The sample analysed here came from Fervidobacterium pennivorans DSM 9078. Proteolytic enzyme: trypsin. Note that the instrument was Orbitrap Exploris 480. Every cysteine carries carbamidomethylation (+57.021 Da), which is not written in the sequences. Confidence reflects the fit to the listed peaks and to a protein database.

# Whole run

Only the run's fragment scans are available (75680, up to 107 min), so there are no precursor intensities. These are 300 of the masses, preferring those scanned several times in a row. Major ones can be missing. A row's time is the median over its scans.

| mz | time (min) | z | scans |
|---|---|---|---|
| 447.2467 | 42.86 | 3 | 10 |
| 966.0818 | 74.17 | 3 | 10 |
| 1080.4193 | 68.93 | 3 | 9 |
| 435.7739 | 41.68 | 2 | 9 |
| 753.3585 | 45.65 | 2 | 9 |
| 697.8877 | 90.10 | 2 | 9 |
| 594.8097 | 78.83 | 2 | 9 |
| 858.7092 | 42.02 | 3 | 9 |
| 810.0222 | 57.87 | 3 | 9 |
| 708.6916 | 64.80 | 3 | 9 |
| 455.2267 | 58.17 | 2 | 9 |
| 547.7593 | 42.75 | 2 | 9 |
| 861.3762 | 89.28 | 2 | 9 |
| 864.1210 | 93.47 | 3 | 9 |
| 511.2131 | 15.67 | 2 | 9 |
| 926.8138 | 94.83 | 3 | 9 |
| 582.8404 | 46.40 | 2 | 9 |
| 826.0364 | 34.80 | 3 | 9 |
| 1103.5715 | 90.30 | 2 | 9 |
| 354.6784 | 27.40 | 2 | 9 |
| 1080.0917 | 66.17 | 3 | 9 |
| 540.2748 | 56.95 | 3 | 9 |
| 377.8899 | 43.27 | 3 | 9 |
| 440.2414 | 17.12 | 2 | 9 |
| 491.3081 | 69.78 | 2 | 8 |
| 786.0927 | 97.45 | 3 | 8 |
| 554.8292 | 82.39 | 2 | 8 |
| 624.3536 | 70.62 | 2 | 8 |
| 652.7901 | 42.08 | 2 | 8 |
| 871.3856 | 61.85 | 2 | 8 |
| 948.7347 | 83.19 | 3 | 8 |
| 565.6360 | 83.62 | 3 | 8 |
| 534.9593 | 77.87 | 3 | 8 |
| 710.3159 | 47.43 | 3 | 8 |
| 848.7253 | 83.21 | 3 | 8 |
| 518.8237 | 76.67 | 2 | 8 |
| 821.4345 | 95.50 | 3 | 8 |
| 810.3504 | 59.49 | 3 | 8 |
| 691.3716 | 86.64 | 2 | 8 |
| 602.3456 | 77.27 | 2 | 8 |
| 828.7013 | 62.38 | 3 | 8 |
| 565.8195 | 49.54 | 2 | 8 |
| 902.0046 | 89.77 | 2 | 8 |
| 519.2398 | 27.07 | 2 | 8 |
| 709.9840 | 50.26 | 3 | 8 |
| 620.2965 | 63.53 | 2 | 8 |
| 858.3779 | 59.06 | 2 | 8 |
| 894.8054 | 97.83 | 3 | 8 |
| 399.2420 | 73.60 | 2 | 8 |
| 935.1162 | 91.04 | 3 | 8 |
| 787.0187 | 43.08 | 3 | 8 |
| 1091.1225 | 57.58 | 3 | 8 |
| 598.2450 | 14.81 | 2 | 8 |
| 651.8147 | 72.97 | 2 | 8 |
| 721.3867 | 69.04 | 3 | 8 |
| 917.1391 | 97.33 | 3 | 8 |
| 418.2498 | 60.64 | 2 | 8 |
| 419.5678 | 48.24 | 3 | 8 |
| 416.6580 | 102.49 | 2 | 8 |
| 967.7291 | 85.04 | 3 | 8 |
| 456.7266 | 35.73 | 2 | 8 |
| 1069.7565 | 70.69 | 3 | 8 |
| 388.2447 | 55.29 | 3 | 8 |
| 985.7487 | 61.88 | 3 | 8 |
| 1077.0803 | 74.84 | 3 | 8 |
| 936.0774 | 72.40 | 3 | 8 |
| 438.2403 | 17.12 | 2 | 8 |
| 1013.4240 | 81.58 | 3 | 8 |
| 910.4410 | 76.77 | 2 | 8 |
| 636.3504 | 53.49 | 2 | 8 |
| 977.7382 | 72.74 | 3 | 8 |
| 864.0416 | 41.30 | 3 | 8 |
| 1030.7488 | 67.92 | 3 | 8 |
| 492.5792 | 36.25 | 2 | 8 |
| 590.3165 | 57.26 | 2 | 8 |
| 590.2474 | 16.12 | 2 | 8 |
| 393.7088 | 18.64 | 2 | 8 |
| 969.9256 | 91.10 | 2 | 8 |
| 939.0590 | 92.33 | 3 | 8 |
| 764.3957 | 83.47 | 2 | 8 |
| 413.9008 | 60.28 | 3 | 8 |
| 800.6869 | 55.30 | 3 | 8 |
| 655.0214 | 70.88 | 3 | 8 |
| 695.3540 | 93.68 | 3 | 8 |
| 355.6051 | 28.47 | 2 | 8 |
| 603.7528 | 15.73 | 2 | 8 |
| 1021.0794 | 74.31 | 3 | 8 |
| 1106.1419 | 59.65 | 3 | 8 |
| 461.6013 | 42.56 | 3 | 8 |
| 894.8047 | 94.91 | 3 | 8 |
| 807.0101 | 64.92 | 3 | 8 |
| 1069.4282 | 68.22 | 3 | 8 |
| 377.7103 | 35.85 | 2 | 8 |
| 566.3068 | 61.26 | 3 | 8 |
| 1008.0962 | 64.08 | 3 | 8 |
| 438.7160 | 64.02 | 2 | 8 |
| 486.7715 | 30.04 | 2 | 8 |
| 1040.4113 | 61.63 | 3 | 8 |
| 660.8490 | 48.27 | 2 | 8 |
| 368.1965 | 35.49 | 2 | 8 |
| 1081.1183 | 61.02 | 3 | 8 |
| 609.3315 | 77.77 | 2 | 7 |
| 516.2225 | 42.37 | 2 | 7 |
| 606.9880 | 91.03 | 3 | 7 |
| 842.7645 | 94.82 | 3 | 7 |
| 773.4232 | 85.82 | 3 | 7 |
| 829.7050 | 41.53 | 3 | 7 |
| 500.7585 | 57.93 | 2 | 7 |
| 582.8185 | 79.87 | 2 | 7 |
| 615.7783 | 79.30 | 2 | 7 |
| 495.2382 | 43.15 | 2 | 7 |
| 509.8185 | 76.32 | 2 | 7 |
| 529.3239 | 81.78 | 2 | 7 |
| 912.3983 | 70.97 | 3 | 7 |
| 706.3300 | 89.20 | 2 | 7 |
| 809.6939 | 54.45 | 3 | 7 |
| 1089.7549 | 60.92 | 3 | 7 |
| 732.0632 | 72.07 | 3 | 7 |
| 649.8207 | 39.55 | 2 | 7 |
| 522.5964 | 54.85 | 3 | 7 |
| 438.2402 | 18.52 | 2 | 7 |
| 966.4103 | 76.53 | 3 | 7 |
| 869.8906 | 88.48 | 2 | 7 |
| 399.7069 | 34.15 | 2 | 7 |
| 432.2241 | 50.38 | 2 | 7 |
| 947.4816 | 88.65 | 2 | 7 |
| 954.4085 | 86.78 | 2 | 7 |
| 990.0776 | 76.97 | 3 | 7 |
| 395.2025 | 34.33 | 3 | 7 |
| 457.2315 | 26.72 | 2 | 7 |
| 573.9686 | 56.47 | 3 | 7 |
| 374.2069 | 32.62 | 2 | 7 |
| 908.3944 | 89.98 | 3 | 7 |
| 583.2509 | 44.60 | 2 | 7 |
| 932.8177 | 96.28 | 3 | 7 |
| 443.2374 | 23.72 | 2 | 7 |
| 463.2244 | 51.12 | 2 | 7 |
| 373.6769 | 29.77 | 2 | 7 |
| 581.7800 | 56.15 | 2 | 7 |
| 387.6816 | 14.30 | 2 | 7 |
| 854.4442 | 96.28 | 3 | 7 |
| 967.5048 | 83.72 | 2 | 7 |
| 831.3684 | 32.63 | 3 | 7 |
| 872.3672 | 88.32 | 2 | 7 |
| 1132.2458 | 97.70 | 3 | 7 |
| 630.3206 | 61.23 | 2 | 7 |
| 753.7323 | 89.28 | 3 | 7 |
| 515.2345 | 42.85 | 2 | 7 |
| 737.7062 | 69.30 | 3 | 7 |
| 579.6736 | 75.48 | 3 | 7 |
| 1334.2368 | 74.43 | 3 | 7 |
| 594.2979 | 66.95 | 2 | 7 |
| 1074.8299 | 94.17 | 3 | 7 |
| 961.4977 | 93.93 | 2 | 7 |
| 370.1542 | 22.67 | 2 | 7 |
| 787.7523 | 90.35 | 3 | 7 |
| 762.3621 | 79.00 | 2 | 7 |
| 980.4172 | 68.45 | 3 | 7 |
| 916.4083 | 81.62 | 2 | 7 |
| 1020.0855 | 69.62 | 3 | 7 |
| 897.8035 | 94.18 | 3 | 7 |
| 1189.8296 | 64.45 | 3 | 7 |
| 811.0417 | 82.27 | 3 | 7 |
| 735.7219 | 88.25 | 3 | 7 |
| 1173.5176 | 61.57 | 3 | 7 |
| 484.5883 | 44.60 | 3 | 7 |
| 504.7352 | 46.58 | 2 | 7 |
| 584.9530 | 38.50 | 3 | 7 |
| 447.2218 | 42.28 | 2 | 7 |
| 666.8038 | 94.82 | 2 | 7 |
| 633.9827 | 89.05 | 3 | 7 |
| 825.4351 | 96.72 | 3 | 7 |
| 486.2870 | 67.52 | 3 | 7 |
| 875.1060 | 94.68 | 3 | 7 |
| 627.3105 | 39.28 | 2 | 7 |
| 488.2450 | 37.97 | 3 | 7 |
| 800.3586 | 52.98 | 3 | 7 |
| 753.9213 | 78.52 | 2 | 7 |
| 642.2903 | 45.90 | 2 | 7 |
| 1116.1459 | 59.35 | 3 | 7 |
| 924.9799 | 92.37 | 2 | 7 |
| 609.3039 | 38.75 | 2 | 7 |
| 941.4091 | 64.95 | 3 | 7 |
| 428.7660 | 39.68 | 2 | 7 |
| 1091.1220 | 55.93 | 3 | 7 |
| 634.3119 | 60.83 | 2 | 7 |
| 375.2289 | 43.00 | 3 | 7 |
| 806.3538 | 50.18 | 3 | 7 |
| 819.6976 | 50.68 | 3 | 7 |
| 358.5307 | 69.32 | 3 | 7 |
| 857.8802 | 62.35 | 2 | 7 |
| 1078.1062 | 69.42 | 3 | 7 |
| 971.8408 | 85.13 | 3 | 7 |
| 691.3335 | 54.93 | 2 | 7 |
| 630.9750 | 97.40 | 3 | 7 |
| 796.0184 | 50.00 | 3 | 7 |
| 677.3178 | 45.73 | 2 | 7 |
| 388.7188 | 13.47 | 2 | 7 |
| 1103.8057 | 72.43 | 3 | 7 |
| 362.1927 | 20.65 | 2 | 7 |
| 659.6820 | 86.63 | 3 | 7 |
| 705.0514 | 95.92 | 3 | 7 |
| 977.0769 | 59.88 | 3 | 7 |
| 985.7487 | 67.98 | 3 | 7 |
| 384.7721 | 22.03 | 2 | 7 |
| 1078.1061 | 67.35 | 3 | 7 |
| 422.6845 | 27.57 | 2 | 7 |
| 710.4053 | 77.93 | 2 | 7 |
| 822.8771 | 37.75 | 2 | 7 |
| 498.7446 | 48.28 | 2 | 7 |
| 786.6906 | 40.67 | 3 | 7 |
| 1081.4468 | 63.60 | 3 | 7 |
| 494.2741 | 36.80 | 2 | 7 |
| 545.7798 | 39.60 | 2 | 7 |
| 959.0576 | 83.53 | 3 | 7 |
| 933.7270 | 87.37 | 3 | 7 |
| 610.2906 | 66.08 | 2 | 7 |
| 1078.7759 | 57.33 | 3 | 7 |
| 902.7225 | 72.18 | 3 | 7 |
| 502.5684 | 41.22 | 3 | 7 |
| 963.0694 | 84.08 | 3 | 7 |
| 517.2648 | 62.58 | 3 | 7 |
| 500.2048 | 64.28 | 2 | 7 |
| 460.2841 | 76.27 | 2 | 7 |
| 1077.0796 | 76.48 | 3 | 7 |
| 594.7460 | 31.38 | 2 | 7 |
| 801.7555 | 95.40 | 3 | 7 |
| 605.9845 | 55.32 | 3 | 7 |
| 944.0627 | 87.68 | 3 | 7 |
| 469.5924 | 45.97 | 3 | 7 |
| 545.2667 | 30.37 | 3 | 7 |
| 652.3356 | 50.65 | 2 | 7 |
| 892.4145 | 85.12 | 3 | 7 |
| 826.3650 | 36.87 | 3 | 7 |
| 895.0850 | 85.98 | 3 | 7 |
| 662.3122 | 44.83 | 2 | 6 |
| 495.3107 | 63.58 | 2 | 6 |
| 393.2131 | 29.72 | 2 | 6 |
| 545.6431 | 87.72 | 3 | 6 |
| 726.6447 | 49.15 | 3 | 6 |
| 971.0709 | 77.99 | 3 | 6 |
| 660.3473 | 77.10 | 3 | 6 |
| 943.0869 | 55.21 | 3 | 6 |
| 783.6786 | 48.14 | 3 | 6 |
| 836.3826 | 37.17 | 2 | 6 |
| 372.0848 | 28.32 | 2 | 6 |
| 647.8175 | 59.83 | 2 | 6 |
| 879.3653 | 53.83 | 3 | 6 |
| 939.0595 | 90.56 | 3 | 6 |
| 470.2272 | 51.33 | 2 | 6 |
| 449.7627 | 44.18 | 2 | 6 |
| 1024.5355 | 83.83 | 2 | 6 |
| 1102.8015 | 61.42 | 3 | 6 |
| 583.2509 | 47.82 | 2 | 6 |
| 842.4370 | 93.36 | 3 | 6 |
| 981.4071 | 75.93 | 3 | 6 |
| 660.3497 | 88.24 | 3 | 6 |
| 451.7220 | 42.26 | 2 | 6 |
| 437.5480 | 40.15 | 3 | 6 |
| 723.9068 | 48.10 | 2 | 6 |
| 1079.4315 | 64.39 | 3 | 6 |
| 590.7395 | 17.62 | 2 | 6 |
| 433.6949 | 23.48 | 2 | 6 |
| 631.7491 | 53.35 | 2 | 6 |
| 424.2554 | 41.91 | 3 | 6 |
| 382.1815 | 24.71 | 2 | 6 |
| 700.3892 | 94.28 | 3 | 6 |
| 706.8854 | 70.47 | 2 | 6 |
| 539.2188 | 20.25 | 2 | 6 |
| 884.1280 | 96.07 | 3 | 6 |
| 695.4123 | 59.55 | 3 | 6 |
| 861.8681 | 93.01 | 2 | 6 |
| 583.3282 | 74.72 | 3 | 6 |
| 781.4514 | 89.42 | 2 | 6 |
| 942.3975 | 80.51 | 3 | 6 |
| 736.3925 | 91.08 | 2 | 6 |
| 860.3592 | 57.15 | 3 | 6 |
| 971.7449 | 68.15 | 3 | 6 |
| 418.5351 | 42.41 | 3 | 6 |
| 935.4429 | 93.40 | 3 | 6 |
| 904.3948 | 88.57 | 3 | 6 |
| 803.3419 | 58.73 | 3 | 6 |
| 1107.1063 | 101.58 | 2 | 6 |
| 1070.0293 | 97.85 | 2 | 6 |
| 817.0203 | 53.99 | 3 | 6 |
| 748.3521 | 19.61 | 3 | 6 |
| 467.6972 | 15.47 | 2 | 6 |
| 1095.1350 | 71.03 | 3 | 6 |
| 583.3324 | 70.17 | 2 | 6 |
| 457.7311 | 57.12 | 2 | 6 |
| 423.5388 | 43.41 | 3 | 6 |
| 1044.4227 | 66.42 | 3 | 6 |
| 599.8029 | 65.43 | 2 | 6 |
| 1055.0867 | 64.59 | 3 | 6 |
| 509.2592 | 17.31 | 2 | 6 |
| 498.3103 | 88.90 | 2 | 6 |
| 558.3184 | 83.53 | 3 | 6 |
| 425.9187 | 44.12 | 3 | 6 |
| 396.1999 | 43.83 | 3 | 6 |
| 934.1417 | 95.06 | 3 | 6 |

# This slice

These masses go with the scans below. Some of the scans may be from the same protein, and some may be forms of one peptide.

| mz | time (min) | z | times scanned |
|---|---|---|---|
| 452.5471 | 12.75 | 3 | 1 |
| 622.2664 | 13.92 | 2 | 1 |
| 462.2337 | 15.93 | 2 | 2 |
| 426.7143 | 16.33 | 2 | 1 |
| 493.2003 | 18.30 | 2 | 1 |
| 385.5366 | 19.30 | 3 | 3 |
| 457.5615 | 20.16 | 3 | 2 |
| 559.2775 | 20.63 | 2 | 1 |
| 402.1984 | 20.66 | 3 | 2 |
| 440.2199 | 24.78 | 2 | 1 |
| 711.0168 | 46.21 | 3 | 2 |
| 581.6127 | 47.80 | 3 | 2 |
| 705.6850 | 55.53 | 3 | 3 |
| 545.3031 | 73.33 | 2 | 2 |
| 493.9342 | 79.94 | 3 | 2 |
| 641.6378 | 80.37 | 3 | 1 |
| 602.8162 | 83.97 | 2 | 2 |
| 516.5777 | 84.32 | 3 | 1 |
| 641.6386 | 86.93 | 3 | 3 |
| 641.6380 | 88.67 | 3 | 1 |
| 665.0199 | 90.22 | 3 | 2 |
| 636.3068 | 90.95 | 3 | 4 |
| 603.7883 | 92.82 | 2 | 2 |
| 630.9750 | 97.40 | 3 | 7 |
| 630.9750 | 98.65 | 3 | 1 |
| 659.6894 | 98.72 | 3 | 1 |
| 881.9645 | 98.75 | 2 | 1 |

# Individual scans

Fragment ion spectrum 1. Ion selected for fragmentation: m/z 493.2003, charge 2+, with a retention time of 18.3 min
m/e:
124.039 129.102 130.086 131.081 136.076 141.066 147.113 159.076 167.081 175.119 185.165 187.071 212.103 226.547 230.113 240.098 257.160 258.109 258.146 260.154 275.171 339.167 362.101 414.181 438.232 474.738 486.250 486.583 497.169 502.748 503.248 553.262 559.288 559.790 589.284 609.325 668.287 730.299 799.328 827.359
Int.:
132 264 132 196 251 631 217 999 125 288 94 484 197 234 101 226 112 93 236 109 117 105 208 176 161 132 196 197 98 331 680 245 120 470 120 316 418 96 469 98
Rank 1: GEMDDYQK (0.99)
Peak labels: 129.10 y1-H2O; 130.09 y1-NH3; 136.08 immonium Y; 147.11 y1; 159.08 a2; 187.07 b2; 257.16 y2-H2O; 258.15 y2-NH3; 275.17 y2; 362.10 internal MDD; 438.23 y3; 553.26 y4; 668.29 y5; 799.33 y6

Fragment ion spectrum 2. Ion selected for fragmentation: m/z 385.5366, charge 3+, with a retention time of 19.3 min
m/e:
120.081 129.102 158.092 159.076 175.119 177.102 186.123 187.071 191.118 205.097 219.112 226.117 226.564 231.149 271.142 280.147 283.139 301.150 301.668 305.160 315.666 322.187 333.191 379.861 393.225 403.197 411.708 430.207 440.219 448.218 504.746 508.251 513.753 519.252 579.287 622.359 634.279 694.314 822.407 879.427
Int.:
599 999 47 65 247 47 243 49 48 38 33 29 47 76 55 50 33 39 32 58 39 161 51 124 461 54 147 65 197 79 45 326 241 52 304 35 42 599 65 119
Rank 1: KFGKDADAFR (0.99)
Peak labels: 120.08 immonium F; 158.09 y1-NH3; 159.08 internal DA-CO; 175.12 y1; 177.10 internal FG-CO; 186.12 internal GK; 187.07 internal DA; 191.12 internal AF-CO; 205.10 internal FG; 219.11 internal AF; 231.15 b4++; 280.15 b5-NH3++; 301.15 internal GKD; 305.16 y2-NH3; 315.67 b6-NH3++; 322.19 y2; 333.19 b3; 379.86 precursor-NH3+++; 393.23 y3; 403.20 y7-NH3++; 411.71 y7++; 440.22 y8++; 448.22 internal FGKD; 504.75 y9-H2O++; 508.25 y4; 513.75 y9++; 579.29 y5; 694.31 y6; 822.41 y7; 879.43 y8

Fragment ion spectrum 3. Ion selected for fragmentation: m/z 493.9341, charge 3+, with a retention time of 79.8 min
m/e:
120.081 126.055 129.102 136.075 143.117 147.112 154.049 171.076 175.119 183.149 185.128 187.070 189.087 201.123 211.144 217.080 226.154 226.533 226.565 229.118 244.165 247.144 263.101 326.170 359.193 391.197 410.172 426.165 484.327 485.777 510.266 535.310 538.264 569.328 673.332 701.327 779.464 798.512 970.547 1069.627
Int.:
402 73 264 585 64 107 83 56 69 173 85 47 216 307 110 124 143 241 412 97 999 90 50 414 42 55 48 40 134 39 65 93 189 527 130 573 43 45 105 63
Rank 1: KFDFYPLPLDPK (0.99)
Peak labels: 120.08 immonium F; 129.10 y1-H2O; 136.08 immonium Y; 147.11 y1; 183.15 internal PL-CO; 201.12 internal LD-CO; 211.14 internal PL; 226.15 y2-H2O; 229.12 internal LD; 244.17 y2; 263.10 internal FD; 326.17 internal PLD; 359.19 y3; 391.20 b3; 410.17 internal FDF; 426.17 internal DFY; 538.26 b4; 569.33 y5; 673.33 a5; 701.33 b5; 779.46 y7

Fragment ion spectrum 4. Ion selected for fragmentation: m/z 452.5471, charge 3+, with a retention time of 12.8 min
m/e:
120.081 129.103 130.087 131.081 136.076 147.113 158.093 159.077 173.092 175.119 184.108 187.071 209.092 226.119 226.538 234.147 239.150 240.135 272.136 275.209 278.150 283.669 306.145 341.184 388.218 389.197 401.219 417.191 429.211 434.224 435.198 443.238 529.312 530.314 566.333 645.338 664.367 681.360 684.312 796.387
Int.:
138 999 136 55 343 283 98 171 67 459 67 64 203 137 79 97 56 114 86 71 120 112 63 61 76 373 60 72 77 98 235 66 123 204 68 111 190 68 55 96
Rank 1: NKGEMDDYQKK (0.99)
Peak labels: 129.10 y1-H2O; 130.09 y1-NH3; 136.08 immonium Y; 147.11 y1; 226.12 b2-NH3; 275.21 y2; 283.67 y4++; 341.18 y5++; 401.22 a4; 429.21 b4; 566.33 y4; 681.36 y5; 796.39 y6

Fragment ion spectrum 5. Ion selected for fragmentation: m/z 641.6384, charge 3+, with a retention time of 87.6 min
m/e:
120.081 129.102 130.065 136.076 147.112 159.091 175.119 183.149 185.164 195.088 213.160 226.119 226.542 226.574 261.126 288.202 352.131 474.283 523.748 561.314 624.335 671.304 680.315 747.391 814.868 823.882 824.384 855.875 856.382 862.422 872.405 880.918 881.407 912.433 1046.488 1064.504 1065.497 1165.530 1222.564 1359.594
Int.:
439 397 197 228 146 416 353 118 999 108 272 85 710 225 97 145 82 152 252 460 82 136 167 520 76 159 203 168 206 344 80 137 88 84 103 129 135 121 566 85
Rank 1: VLM(+15.99)GFHGTW(+15.99)DWSWIR (0.90)
Peak labels: 120.08 immonium F; 159.09 immonium W; 175.12 y1; 185.16 a2; 195.09 internal HG; 213.16 b2; 261.13 internal LM(+15.99); 288.20 y2; 352.13 internal M(+15.99)GF; 474.28 y3; 523.75 y7-H2O++; 561.31 y4; 671.30 y10-H2O++; 680.32 y10++; 747.39 y5; 823.88 y13-CH4SO++; 824.38 y13-CH4SO++ isotope; 855.88 y13++; 856.38 y13++ isotope; 862.42 y6; 912.43 y14++; 1046.49 y7-H2O; 1064.50 y7; 1165.53 y8; 1222.56 y9

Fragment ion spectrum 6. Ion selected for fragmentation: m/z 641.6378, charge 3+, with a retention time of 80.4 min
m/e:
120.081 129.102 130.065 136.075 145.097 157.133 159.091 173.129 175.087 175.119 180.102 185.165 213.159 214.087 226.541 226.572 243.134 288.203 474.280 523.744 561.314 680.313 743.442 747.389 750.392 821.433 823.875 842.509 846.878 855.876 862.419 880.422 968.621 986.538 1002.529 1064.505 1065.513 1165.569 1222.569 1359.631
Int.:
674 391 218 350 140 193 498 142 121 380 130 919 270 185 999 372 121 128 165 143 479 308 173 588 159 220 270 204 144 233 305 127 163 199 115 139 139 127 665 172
The same precursor as scan 5, but 7 min earlier. Recurring here: scan 5's y3, y4, y5, y6, y7, y9, y10++ and y13++.
Rank 1: VLM(+15.99)GFHGTW(+15.99)DWSWIR (0.90)
Peak labels: 120.08 immonium F; 159.09 immonium W; 175.12 y1; 185.17 a2; 213.16 b2; 288.20 y2; 474.28 y3; 523.74 y7-H2O++; 561.31 y4; 680.31 y10++; 747.39 y5; 823.88 y13-CH4SO++; 846.88 y13-H2O++; 855.88 y13++; 862.42 y6; 1064.51 y7; 1065.51 y7 isotope; 1222.57 y9; 1359.63 y10

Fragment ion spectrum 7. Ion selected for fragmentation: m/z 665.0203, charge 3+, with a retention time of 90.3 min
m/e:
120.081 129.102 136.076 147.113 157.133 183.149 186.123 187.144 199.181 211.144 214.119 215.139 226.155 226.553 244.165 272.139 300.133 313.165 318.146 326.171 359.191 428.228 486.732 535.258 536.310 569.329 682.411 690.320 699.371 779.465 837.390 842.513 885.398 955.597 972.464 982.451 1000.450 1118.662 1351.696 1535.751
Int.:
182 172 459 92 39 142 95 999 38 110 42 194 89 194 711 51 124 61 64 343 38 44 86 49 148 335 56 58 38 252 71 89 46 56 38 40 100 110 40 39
Compared with scan 3, this peptide measures about 513.26 Da heavier. Shared peaks include scan 3's y1, y2, y3, y5 and y7.
Rank 1: TLPW(+15.99)KFDFYPLPLDPK (0.65)
Peak labels: 120.08 immonium F; 129.10 y1-H2O; 136.08 immonium Y; 147.11 y1; 183.15 internal LP-CO; 187.14 a2; 211.14 internal LP; 215.14 b2; 226.16 y2-H2O; 244.17 y2; 272.14 internal PW(+15.99)-CO; 300.13 internal PW(+15.99); 326.17 internal PLD; 359.19 y3; 428.23 internal PW(+15.99)K; 536.31 internal PLPLD; 569.33 y5; 682.41 y6; 690.32 internal PW(+15.99)KFD; 779.47 y7; 837.39 internal PW(+15.99)KFDF; 1351.70 y11

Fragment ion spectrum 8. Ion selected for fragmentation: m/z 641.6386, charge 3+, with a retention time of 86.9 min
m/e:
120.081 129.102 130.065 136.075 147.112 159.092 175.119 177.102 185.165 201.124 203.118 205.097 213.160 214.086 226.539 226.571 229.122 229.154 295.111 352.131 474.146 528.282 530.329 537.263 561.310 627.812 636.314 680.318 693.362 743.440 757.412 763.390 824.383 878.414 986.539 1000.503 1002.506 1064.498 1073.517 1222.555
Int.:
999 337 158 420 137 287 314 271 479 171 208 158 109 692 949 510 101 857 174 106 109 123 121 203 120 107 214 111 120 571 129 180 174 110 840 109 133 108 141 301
The same precursor as scan 5. A modification may sit on another residue here, which would move the fragments between the two sites. Shared peaks include scan 5's b2, y1, y4, y7, y9 and y10++.
Rank 1: VLM(+15.99)GFHGTWDW(+15.99)SWIR (0.70)
Peak labels: 120.08 immonium F; 159.09 immonium W; 175.12 y1; 185.17 a2; 213.16 b2; 352.13 internal M(+15.99)GF; 561.31 y4; 680.32 y10++; 763.39 y5; 878.41 y6; 1064.50 y7; 1222.56 y9

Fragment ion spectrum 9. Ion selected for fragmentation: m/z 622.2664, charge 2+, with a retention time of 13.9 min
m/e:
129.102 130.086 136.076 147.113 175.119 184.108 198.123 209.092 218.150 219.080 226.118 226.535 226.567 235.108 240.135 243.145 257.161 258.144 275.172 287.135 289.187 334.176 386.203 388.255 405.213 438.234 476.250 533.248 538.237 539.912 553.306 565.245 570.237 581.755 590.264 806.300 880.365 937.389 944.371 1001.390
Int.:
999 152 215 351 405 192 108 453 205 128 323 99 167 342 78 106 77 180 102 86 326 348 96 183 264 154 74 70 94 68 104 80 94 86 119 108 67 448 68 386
Relative to scan 1, the neutral mass is about 258.13 Da heavier. The peaks in common include that scan's y1, y2 and y3.
Rank 1: NKGEM(+15.99)DDYQK (0.99)
Peak labels: 129.10 y1-H2O; 130.09 y1-NH3; 136.08 immonium Y; 147.11 y1; 226.12 b2-NH3; 243.15 b2; 257.16 y2-H2O; 258.14 y2-NH3; 275.17 y2; 438.23 y3; 533.25 y9-CH4SO++; 565.25 y9++; 590.26 precursor-CH4SO++; 806.30 b7; 880.37 y7-CH4SO; 937.39 y8-CH4SO; 944.37 y7; 1001.39 y8

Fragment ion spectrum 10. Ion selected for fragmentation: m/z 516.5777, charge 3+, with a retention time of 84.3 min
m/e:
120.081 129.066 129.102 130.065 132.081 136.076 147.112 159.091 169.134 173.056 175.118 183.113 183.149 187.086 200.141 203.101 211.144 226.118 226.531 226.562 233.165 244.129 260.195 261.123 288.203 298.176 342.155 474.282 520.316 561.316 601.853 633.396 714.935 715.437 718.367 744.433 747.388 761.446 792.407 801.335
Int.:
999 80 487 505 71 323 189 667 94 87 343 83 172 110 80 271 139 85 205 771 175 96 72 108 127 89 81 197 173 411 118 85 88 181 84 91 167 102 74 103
Against scan 6, the neutral mass is about 375.18 Da lighter. Recurring here: scan 6's y1, y2, y3, y4 and y5.
Rank 1: GFHGTWDWSWIR (0.99)
Peak labels: 120.08 immonium F; 159.09 immonium W; 175.12 y1; 187.09 b2-H2O; 288.20 y2; 342.16 b3; 474.28 y3; 561.32 y4; 747.39 y5; 801.34 b7

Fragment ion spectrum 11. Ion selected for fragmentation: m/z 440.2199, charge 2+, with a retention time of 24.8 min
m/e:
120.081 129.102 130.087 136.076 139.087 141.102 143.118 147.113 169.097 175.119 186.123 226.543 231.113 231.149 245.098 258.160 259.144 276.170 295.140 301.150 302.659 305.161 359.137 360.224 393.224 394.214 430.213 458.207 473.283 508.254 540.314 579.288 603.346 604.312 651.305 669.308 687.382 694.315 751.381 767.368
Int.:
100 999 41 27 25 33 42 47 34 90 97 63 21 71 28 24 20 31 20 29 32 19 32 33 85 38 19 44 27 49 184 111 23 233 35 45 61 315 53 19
Against scan 2, the neutral mass is about 275.16 Da lighter. Shared peaks include scan 2's y1, y3, y4, y5 and y6.
Rank 1: GKDADAFR (0.99)
Peak labels: 120.08 immonium F; 169.10 b2-NH3; 175.12 y1; 186.12 b2; 301.15 b3; 305.16 y2-NH3; 393.22 y3; 508.25 y4; 579.29 y5; 694.32 y6

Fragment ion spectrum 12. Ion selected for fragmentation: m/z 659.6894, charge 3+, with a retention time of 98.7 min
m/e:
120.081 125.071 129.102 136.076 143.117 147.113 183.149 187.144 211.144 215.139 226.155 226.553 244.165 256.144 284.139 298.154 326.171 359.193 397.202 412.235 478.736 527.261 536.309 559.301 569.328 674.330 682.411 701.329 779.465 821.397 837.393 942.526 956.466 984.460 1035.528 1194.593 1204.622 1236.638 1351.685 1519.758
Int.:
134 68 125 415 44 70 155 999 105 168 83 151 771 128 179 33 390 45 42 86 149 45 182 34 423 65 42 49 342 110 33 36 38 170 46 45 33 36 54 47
Compared with scan 3, the neutral mass is about 497.27 Da heavier. Recurring here: scan 3's y1, y2, y3, y5 and y7. Shifted by that mass: that scan's b4 to 1035.53 (b8 here).
Rank 1: TLPWKFDFYPLPLDPK (0.99)
Peak labels: 120.08 immonium F; 129.10 y1-H2O; 136.08 immonium Y; 147.11 y1; 183.15 internal LP-CO; 187.14 a2; 211.14 internal LP; 215.14 b2; 226.16 y2-H2O; 244.17 y2; 256.14 internal PW-CO; 284.14 internal PW; 326.17 internal PLD; 359.19 y3; 412.24 internal PWK; 536.31 internal PLPLD; 559.30 internal PWKF; 569.33 y5; 674.33 internal PWKFD; 682.41 y6; 779.47 y7; 821.40 internal PWKFDF; 942.53 y8; 1035.53 b8; 1204.62 y10; 1351.69 y11

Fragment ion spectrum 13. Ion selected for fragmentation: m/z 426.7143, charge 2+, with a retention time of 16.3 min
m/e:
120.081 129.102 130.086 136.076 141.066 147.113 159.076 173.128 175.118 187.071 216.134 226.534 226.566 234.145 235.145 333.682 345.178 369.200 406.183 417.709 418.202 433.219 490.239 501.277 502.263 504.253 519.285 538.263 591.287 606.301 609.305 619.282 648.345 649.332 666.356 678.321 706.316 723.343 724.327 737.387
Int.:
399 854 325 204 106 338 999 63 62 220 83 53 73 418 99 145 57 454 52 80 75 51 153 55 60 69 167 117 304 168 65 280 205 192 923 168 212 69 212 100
Rank 1: DAFRESK (0.99)
Peak labels: 120.08 immonium F; 129.10 y1-H2O; 130.09 y1-NH3; 147.11 y1; 159.08 a2; 187.07 b2; 216.13 y2-H2O; 234.15 y2; 333.68 y5++; 345.18 y3-H2O; 369.20 y6++; 417.71 precursor-H2O++; 418.20 precursor-NH3++; 433.22 internal FRE; 490.24 b4; 501.28 y4-H2O; 502.26 y4-NH3; 504.25 internal AFRE; 519.29 y4; 591.29 a5; 619.28 b5; 648.35 y5-H2O; 649.33 y5-NH3; 666.36 y5; 678.32 a6; 706.32 b6; 737.39 y6

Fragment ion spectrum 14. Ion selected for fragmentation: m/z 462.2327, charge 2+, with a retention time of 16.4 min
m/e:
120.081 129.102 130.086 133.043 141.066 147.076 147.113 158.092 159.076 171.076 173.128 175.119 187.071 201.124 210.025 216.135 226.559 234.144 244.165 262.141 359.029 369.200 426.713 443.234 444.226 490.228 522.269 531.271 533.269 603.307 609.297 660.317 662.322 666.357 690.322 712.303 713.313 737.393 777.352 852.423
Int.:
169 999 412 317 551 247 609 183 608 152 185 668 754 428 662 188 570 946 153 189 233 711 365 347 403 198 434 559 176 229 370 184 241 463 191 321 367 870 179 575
Relative to scan 13, this peptide measures about 71.04 Da heavier. Shared peaks include that scan's y1, y2, y5, y6 and y6++. Moved by the same mass: scan 13's b5 to 690.32 (b6 here), b6 to 777.35 (b7 here).
Rank 1: ADAFRESK (0.98)
Peak labels: 120.08 immonium F; 129.10 y1-H2O; 130.09 y1-NH3; 147.11 y1; 159.08 a2; 187.07 b2; 216.14 y2-H2O; 234.14 y2; 369.20 y6++; 426.71 y7++; 662.32 a6; 666.36 y5; 690.32 b6; 737.39 y6; 777.35 b7; 852.42 y7

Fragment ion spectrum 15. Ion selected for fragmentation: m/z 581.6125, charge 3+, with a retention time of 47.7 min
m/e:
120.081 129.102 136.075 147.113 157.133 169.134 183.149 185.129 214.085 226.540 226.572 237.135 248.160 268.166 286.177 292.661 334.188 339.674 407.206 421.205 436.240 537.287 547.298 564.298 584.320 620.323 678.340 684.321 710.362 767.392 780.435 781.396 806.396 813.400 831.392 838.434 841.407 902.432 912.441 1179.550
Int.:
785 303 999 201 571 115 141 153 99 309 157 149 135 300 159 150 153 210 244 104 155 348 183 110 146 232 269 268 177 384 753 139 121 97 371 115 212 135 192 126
Rank 1: MPVHVNYAFM(+15.99)TSTTK (0.99)
Peak labels: 120.08 immonium F; 129.10 y1-H2O; 136.08 immonium Y; 147.11 y1; 237.14 internal VH; 248.16 y2; 334.19 internal PVH; 339.67 b6++; 421.21 b7++; 436.24 y4; 537.29 y5; 547.30 internal PVHVN; 564.30 b5; 620.32 y6-CH4SO; 678.34 b6; 684.32 y6; 710.36 internal PVHVNY; 767.39 y7-CH4SO; 806.40 y14++; 831.39 y7; 838.43 y8-CH4SO; 841.41 b7; 902.43 y8; 912.44 b8; 1179.55 y10

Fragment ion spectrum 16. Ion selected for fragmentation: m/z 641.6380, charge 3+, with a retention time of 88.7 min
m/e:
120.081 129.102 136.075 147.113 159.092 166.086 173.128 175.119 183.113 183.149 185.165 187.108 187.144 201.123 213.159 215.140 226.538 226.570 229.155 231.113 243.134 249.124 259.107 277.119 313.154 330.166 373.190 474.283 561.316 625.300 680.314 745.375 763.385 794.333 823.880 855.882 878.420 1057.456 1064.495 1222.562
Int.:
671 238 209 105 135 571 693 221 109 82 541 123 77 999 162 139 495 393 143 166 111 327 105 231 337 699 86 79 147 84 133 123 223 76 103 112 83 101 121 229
The same precursor as scan 6, but 8 min later. A modification may sit on another residue here, which would move the fragments between the two sites. Shared peaks include that scan's b2, y1, y3, y4, y7, y9, y10++ and y13++.
Rank 1: VLM(+15.99)GFHGTWDW(+15.99)SWIR (0.90)
Peak labels: 120.08 immonium F; 159.09 immonium W; 175.12 y1; 185.17 a2; 213.16 b2; 373.19 y5-H2O++; 474.28 y3; 561.32 y4; 680.31 y10++; 745.38 y5-H2O; 763.39 y5; 823.88 y13-CH4SO++; 855.88 y13++; 878.42 y6; 1064.50 y7; 1222.56 y9

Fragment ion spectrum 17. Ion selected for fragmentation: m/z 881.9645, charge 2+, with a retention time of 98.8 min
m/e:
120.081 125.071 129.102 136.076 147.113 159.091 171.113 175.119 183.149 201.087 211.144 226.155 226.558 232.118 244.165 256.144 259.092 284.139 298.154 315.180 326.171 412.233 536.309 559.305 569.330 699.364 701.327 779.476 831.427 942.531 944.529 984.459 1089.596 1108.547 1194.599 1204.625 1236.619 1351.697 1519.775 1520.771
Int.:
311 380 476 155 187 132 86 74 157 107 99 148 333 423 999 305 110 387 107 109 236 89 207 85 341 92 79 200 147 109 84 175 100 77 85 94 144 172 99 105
Relative to scan 12, this peptide measures about 214.13 Da lighter. The peaks in common include that scan's y1, y2, y5, y7, y8, y10 and y11.
Rank 1: PWKFDFYPLPLDPK (0.99)
Peak labels: 120.08 immonium F; 129.10 y1-H2O; 136.08 immonium Y; 147.11 y1; 159.09 immonium W; 183.15 internal PL-CO; 211.14 internal PL; 226.16 y2-H2O; 244.17 y2; 256.14 a2; 284.14 b2; 315.18 internal WK; 326.17 internal PLD; 412.23 b3; 536.31 internal PLPLD; 559.31 b4; 569.33 y5; 779.48 y7; 942.53 y8; 984.46 b7; 1089.60 y9; 1194.60 b9; 1204.63 y10; 1351.70 y11; 1519.78 b12; 1520.77 b12 isotope

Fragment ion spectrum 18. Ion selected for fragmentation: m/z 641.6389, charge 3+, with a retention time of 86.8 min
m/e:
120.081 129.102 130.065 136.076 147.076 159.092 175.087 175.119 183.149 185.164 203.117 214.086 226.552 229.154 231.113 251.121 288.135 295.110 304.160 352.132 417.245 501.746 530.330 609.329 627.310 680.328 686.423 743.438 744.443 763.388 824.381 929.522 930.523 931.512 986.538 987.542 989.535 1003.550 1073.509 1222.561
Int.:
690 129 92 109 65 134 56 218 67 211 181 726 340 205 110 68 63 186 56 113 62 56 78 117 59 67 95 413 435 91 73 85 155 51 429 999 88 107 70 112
Rank 1: VLM(+15.99)GFHGTWDWSW(+15.99)IR (0.15); or VLM(+15.99)GFHGTWDW(+15.99)SWIR (0.15)
The peaks do not settle the modification site.
Peak labels (top candidate): 120.08 immonium F; 159.09 immonium W; 175.12 y1; 185.16 a2; 352.13 internal M(+15.99)GF; 680.33 y10++; 763.39 y5; 1222.56 y9

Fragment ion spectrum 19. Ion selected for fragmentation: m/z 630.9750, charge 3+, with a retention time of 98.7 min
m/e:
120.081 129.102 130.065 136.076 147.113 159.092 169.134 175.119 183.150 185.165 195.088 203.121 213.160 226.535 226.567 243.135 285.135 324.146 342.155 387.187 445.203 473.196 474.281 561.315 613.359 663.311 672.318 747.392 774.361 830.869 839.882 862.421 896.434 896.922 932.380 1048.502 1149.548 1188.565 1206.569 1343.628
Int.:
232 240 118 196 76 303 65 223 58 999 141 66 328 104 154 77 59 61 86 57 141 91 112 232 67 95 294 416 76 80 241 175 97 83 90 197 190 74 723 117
Compared with scan 6, this peptide measures about 31.99 Da lighter. The peaks in common include scan 6's b2, y1, y3, y4, y5 and y6. Shifted by that mass, divided by the ion's charge: that scan's y13++ to 839.88.
Rank 1: VLMGFHGTWDWSWIR (0.99)
Peak labels: 120.08 immonium F; 159.09 immonium W; 175.12 y1; 185.17 a2; 195.09 internal HG; 213.16 b2; 285.14 internal FH; 342.16 internal GFH; 473.20 internal MGFH; 474.28 y3; 561.32 y4; 663.31 y10-H2O++; 672.32 y10++; 747.39 y5; 774.36 y12++; 830.87 y13-H2O++; 839.88 y13++; 862.42 y6; 896.43 y14++; 1048.50 y7; 1149.55 y8; 1188.57 y9-H2O; 1206.57 y9; 1343.63 y10

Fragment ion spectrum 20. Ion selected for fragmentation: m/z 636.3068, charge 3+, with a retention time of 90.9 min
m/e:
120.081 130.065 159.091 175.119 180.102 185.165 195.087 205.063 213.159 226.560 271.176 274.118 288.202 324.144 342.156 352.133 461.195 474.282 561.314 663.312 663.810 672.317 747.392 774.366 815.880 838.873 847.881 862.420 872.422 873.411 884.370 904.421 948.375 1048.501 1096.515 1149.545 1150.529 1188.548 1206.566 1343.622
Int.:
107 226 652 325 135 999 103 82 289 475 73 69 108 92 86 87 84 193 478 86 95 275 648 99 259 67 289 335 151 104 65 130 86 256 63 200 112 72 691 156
Against scan 6, this peptide measures about 15.99 Da lighter. Shared peaks include scan 6's b2, y1, y2, y3, y4, y5 and y6. Moved by the same mass, divided by the ion's charge: that scan's y7 to 1048.50, y9 to 1206.57, y10 to 1343.62, y10++ to 672.32, y13++ to 847.88.
Rank 1: VLM(+15.99)GFHGTWDWSWIR (0.99)
Peak labels: 120.08 immonium F; 159.09 immonium W; 175.12 y1; 185.17 a2; 195.09 internal HG; 205.06 internal M(+15.99)G; 213.16 b2; 271.18 y2-NH3; 274.12 internal WS; 288.20 y2; 342.16 internal GFH; 352.13 internal M(+15.99)GF; 474.28 y3; 561.31 y4; 663.31 y10-H2O++; 663.81 y10-NH3++; 672.32 y10++; 747.39 y5; 774.37 y12++; 815.88 y13-CH4SO++; 838.87 y13-H2O++; 847.88 y13++; 862.42 y6; 872.42 y14-CH4SO++; 904.42 y14++; 1048.50 y7; 1096.52 b10-CH4SO; 1149.55 y8; 1188.55 y9-H2O; 1206.57 y9; 1343.62 y10

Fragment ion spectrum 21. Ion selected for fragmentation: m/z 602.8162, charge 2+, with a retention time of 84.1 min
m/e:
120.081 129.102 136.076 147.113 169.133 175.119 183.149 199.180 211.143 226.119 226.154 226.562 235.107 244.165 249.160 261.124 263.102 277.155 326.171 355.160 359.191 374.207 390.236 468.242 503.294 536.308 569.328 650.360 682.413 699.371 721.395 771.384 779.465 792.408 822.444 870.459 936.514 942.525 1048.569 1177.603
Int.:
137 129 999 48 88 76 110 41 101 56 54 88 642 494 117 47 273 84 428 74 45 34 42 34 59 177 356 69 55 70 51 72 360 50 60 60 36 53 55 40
Compared with scan 3, the neutral mass is about 275.16 Da lighter. Shared peaks include that scan's y1, y2, y3, y5 and y7. Moved by the same mass: that scan's b4 to 263.10 (b2 here).
Rank 1: DFYPLPLDPK (0.99)
Peak labels: 120.08 immonium F; 129.10 y1-H2O; 136.08 immonium Y; 147.11 y1; 183.15 internal PL-CO; 211.14 internal PL; 226.15 y2-H2O; 235.11 a2; 244.17 y2; 261.12 internal YP; 263.10 b2; 326.17 internal PLD; 359.19 y3; 374.21 internal YPL; 390.24 y7++; 536.31 internal PLPLD; 569.33 y5; 682.41 y6; 779.47 y7; 942.53 y8

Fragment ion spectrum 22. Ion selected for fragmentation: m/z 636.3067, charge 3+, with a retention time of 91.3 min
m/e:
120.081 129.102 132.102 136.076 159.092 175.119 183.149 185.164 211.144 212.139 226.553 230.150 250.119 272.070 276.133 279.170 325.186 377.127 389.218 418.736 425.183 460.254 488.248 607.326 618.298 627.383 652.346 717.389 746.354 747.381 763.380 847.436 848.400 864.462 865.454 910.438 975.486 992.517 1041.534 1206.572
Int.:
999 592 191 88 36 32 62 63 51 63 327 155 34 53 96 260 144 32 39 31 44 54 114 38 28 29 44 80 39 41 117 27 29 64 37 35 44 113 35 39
Same precursor as scan 20 and at about the same time. Shared peaks include scan 20's y1, y5 and y9.
Rank 1: VLM(+15.99)GFHGTWDWSWIR (0.60)
Peak labels: 120.08 immonium F; 159.09 immonium W; 175.12 y1; 185.16 a2; 747.38 y5; 1206.57 y9

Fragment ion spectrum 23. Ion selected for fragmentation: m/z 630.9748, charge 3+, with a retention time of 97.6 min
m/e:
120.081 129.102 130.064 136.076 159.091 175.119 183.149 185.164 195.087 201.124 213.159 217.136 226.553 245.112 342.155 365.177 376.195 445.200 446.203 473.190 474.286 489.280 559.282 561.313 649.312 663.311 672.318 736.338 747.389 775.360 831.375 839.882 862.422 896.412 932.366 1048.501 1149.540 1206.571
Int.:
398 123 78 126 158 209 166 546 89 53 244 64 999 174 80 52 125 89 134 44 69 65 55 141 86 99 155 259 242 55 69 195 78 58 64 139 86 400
Same precursor as scan 19. Recurring here: that scan's y4, y5, y6, y7, y8, y9, y10++ and y13++.
Rank 1: VLMGFHGTWDWSWIR (0.99)
Peak labels: 120.08 immonium F; 159.09 immonium W; 175.12 y1; 185.16 a2; 195.09 internal HG; 213.16 b2; 342.16 internal GFH; 474.29 y3; 561.31 y4; 663.31 y10-H2O++; 672.32 y10++; 747.39 y5; 831.38 y13-NH3++; 839.88 y13++; 862.42 y6; 896.41 y14++; 1048.50 y7; 1149.54 y8; 1206.57 y9

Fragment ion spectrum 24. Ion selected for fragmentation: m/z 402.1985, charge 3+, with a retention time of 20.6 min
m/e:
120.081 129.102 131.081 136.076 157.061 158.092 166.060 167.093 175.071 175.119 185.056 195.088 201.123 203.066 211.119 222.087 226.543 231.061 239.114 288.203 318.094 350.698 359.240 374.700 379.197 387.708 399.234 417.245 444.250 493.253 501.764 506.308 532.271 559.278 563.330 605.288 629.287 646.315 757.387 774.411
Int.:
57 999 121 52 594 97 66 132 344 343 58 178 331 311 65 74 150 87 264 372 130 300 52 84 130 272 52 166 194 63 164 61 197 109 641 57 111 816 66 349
Rank 1: SDDLKNDELR (0.99)
Peak labels: 158.09 y1-NH3; 175.07 a2; 175.12 y1; 185.06 b2-H2O; 203.07 b2; 231.06 internal DD; 288.20 y2; 318.09 b3; 379.20 y6-NH3++; 387.71 y6++; 399.23 y3-H2O; 417.25 y3; 444.25 y7++; 493.25 y8-NH3++; 501.76 y8++; 532.27 y4; 629.29 y5-NH3; 646.32 y5; 757.39 y6-NH3; 774.41 y6

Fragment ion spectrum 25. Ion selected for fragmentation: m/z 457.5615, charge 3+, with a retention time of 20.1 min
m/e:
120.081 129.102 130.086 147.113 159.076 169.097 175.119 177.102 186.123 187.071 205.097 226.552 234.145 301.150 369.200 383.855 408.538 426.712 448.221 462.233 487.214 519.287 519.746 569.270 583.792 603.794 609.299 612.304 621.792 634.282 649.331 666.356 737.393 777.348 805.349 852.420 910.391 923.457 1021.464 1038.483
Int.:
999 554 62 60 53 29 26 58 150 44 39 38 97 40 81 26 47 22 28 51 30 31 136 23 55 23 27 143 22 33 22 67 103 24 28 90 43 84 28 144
Relative to scan 14, the neutral mass is about 447.21 Da heavier. Shared peaks include scan 14's y1, y2, y5, y6, y6++, y7 and y7++. Shifted by that mass: scan 14's b2 to 634.28 (b6 here).
Rank 1: FGKDADAFRESK (0.99)
Peak labels: 120.08 immonium F; 129.10 y1-H2O; 130.09 y1-NH3; 147.11 y1; 159.08 internal DA-CO; 177.10 a2; 186.12 internal GK; 187.07 internal DA; 205.10 b2; 234.15 y2; 301.15 internal GKD; 369.20 y6++; 408.54 y11+++; 426.71 y7++; 448.22 b4; 462.23 y8++; 519.29 y4; 519.75 y9++; 569.27 b10++; 583.79 y10++; 603.79 y11-NH3++; 612.30 y11++; 634.28 b6; 649.33 y5-NH3; 666.36 y5; 737.39 y6; 852.42 y7; 923.46 y8; 1021.46 y9-NH3; 1038.48 y9

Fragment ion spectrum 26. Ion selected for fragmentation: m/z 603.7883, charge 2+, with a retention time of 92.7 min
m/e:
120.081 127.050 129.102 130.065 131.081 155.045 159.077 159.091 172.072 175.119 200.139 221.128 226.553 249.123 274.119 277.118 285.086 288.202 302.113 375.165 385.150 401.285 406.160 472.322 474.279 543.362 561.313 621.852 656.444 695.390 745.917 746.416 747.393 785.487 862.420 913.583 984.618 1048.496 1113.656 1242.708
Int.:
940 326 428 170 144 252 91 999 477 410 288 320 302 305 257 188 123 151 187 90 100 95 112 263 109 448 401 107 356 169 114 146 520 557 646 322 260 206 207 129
Against scan 10, the neutral mass is about 341.15 Da lighter. Shared peaks include scan 10's y1, y2, y3, y4 and y5.
Rank 1: GTWDWSWIR (0.99)
Peak labels: 131.08 a2; 159.08 b2; 159.09 immonium W; 175.12 y1; 288.20 y2; 474.28 y3; 561.31 y4; 747.39 y5; 862.42 y6; 1048.50 y7

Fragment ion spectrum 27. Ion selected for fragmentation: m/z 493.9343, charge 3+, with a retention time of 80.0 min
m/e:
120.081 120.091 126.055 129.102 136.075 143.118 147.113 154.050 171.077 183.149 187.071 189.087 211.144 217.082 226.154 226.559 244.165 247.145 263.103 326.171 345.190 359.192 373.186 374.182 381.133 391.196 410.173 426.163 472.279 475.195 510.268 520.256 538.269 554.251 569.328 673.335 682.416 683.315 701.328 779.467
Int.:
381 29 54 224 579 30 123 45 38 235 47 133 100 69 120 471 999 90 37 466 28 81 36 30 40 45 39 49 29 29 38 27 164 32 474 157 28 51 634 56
Same precursor as scan 3 and at about the same time. The peaks in common include scan 3's b3, b4, b5, y1, y2, y3, y5 and y7.
Rank 1: KFDFYPLPLDPK (0.99)
Peak labels: 120.08 immonium F; 129.10 y1-H2O; 136.08 immonium Y; 147.11 y1; 183.15 internal PL-CO; 211.14 internal PL; 226.15 y2-H2O; 244.17 y2; 263.10 internal FD; 326.17 internal PLD; 359.19 y3; 373.19 b3-H2O; 391.20 b3; 410.17 internal FDF; 426.16 internal DFY; 472.28 y4; 510.27 a4; 520.26 b4-H2O; 538.27 b4; 569.33 y5; 673.34 a5; 682.42 y6; 683.32 b5-H2O; 701.33 b5; 779.47 y7

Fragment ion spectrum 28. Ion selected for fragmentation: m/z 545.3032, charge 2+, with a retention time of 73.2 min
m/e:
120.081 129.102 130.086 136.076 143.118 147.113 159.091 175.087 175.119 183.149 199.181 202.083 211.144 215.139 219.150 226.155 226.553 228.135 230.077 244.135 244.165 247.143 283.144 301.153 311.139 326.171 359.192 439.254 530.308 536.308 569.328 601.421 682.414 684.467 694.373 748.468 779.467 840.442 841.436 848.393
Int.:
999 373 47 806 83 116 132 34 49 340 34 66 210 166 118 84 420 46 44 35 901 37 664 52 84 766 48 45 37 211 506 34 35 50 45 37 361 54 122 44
Against scan 21, this peptide measures about 115.03 Da lighter. Recurring here: scan 21's y1, y2, y3, y5, y6 and y7.
Rank 1: FYPLPLDPK (0.99)
Peak labels: 120.08 immonium F; 129.10 y1-H2O; 130.09 y1-NH3; 136.08 immonium Y; 147.11 y1; 183.15 internal PL-CO; 211.14 internal PL; 226.16 y2-H2O; 244.17 y2; 283.14 a2; 311.14 b2; 326.17 internal PLD; 359.19 y3; 439.25 internal LPLD; 536.31 internal PLPLD; 569.33 y5; 682.41 y6; 779.47 y7

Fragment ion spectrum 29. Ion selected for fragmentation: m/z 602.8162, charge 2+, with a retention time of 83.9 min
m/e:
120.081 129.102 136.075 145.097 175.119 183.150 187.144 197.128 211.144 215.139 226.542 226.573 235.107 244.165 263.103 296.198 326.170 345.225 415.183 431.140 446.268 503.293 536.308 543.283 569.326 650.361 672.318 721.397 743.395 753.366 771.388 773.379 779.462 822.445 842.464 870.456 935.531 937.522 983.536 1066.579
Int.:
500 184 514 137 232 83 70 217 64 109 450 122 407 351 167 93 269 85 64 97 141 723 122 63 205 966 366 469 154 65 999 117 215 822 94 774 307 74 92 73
Same precursor as scan 21 and at about the same time. The peaks in common include that scan's b2, y2, y5 and y7.
Rank 1: DFYPLPLDPK (0.75)
Peak labels: 120.08 immonium F; 129.10 y1-H2O; 136.08 immonium Y; 235.11 a2; 244.17 y2; 263.10 b2; 326.17 internal PLD; 536.31 y9-H2O++; 569.33 y5; 779.46 y7

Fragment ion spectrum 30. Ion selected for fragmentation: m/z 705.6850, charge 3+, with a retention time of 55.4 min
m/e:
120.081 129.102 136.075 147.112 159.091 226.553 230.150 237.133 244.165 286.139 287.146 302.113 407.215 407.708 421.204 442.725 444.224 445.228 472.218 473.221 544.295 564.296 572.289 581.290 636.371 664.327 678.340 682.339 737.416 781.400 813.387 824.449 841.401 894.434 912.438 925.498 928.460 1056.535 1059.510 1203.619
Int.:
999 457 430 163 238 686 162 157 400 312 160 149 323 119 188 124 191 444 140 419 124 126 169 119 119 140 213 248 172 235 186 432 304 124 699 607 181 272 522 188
Relative to scan 15, this peptide measures about 372.22 Da heavier. The peaks in common include scan 15's b5, b6, b7, b7++, b8 and y1. Shifted by that mass: scan 15's y6 to 1056.54 (y9 here), y7 to 1203.62 (y10 here).
Rank 1: MPVHVNYAFMTSTTKYPK (0.99)
Peak labels: 120.08 immonium F; 129.10 y1-H2O; 136.08 immonium Y; 147.11 y1; 230.15 internal TK; 237.13 internal VH; 244.17 y2; 421.20 b7++; 564.30 b5; 636.37 y5; 678.34 b6; 737.42 y6; 824.45 y7; 841.40 b7; 894.43 y15++; 912.44 b8; 925.50 y8; 1056.54 y9; 1059.51 b9; 1203.62 y10

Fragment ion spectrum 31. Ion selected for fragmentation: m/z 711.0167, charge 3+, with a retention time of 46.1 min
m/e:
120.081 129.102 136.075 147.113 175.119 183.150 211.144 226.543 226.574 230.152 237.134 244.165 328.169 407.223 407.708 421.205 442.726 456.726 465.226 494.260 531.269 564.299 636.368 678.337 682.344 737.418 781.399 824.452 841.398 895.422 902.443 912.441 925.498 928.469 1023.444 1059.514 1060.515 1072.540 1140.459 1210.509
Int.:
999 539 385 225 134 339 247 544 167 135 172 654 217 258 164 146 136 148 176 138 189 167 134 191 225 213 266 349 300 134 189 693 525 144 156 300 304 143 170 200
Compared with scan 30, this peptide measures about 16.00 Da heavier. The peaks in common include that scan's b8, b9, y1, y2, y5, y6, y7 and y8. Shifted by that mass, divided by the ion's charge: that scan's y9 to 1072.54, y15++ to 902.44.
Rank 1: MPVHVNYAFM(+15.99)TSTTKYPK (0.99)
Peak labels: 120.08 immonium F; 129.10 y1-H2O; 136.08 immonium Y; 147.11 y1; 230.15 internal TK; 237.13 internal VH; 244.17 y2; 328.17 b3; 407.22 y3; 421.21 b7++; 456.73 b8++; 465.23 b4; 494.26 internal TTKY; 564.30 b5; 636.37 y5; 678.34 b6; 737.42 y6; 824.45 y7; 841.40 b7; 895.42 b8-NH3; 902.44 y15++; 912.44 b8; 925.50 y8; 1059.51 b9; 1060.52 b9 isotope; 1072.54 y9

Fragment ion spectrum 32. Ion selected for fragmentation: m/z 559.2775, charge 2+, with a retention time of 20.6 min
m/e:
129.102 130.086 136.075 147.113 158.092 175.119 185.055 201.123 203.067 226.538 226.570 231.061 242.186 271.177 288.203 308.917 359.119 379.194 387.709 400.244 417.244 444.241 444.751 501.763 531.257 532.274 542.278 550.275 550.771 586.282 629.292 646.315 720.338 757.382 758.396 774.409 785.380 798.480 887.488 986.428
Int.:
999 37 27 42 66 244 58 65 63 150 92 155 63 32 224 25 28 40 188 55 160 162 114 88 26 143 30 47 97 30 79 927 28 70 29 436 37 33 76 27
Compared with scan 24, this peptide measures about 87.03 Da lighter. The peaks in common include that scan's y1, y2, y3, y4, y5, y6, y6++ and y8++. Shifted by that mass: that scan's b3 to 231.06 (b2 here).
Rank 1: DDLKNDELR (0.99)
Peak labels: 158.09 y1-NH3; 175.12 y1; 203.07 a2; 231.06 b2; 242.19 internal LK; 271.18 y2-NH3; 288.20 y2; 359.12 internal NDE; 379.19 y6-NH3++; 387.71 y6++; 417.24 y3; 501.76 y8++; 532.27 y4; 550.28 precursor-H2O++; 586.28 b5; 629.29 y5-NH3; 646.32 y5; 757.38 y6-NH3; 774.41 y6; 887.49 y7

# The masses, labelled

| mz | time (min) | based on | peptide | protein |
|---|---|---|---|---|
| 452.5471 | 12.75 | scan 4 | NKGEMDDYQKK | ABC-type sugar transport system, periplasmic component (H9UAP9) |
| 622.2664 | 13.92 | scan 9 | NKGEM(+15.99)DDYQK | ABC-type sugar transport system, periplasmic component (H9UAP9) |
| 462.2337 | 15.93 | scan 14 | ADAFRESK | ABC-type sugar transport system, periplasmic component (H9UAP9) |
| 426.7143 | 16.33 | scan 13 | DAFRESK | ABC-type sugar transport system, periplasmic component (H9UAP9) |
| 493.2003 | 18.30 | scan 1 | GEMDDYQK | ABC-type sugar transport system, periplasmic component (H9UAP9) |
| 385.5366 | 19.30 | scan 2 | KFGKDADAFR | ABC-type sugar transport system, periplasmic component (H9UAP9) |
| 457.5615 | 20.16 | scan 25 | FGKDADAFRESK | ABC-type sugar transport system, periplasmic component (H9UAP9) |
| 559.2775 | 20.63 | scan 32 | DDLKNDELR | ABC-type sugar transport system, periplasmic component (H9UAP9) |
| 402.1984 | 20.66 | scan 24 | SDDLKNDELR | ABC-type sugar transport system, periplasmic component (H9UAP9) |
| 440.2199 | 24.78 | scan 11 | GKDADAFR | ABC-type sugar transport system, periplasmic component (H9UAP9) |
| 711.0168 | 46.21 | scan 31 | MPVHVNYAFM(+15.99)TSTTKYPK | ABC-type sugar transport system, periplasmic component (H9UAP9) |
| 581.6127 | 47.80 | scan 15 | MPVHVNYAFM(+15.99)TSTTK | ABC-type sugar transport system, periplasmic component (H9UAP9) |
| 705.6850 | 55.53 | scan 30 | MPVHVNYAFMTSTTKYPK | ABC-type sugar transport system, periplasmic component (H9UAP9) |
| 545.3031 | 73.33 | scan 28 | FYPLPLDPK | ABC-type sugar transport system, periplasmic component (H9UAP9) |
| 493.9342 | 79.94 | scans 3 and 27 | KFDFYPLPLDPK | ABC-type sugar transport system, periplasmic component (H9UAP9) |
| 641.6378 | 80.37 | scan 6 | VLM(+15.99)GFHGTW(+15.99)DWSWIR | ABC-type sugar transport system, periplasmic component (H9UAP9) |
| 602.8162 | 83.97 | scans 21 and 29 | DFYPLPLDPK | ABC-type sugar transport system, periplasmic component (H9UAP9) |
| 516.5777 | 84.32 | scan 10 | GFHGTWDWSWIR | ABC-type sugar transport system, periplasmic component (H9UAP9) |
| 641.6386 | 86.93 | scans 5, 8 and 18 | VLM(+15.99)GFHGTW(+15.99)DWSWIR | ABC-type sugar transport system, periplasmic component (H9UAP9) |
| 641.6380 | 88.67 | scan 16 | VLM(+15.99)GFHGTWDW(+15.99)SWIR | ABC-type sugar transport system, periplasmic component (H9UAP9) |
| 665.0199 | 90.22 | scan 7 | TLPW(+15.99)KFDFYPLPLDPK (uncertain) | ABC-type sugar transport system, periplasmic component (H9UAP9), if the peptide is right |
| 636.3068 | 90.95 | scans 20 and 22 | VLM(+15.99)GFHGTWDWSWIR | ABC-type sugar transport system, periplasmic component (H9UAP9) |
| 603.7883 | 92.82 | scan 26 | GTWDWSWIR | ABC-type sugar transport system, periplasmic component (H9UAP9) |
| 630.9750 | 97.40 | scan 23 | VLMGFHGTWDWSWIR | ABC-type sugar transport system, periplasmic component (H9UAP9) |
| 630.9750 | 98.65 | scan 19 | VLMGFHGTWDWSWIR | ABC-type sugar transport system, periplasmic component (H9UAP9) |
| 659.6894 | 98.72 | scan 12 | TLPWKFDFYPLPLDPK | ABC-type sugar transport system, periplasmic component (H9UAP9) |
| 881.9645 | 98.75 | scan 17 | PWKFDFYPLPLDPK | ABC-type sugar transport system, periplasmic component (H9UAP9) |

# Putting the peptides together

- Scans 1, 2, 3, 4, 5, 6, 9, 10, 11, 12, 13, 14, 15, 16, 17, 19, 20, 21, 23, 24, 25, 26, 27, 28, 30, 31 and 32: 20 peptides of ABC-type sugar transport system, periplasmic component (Ferpe_0452, H9UAP9). These scans cover residues 231-294 and 299-316 of its 462 residues. Scans 7, 8, 18, 22 and 29 may belong here too.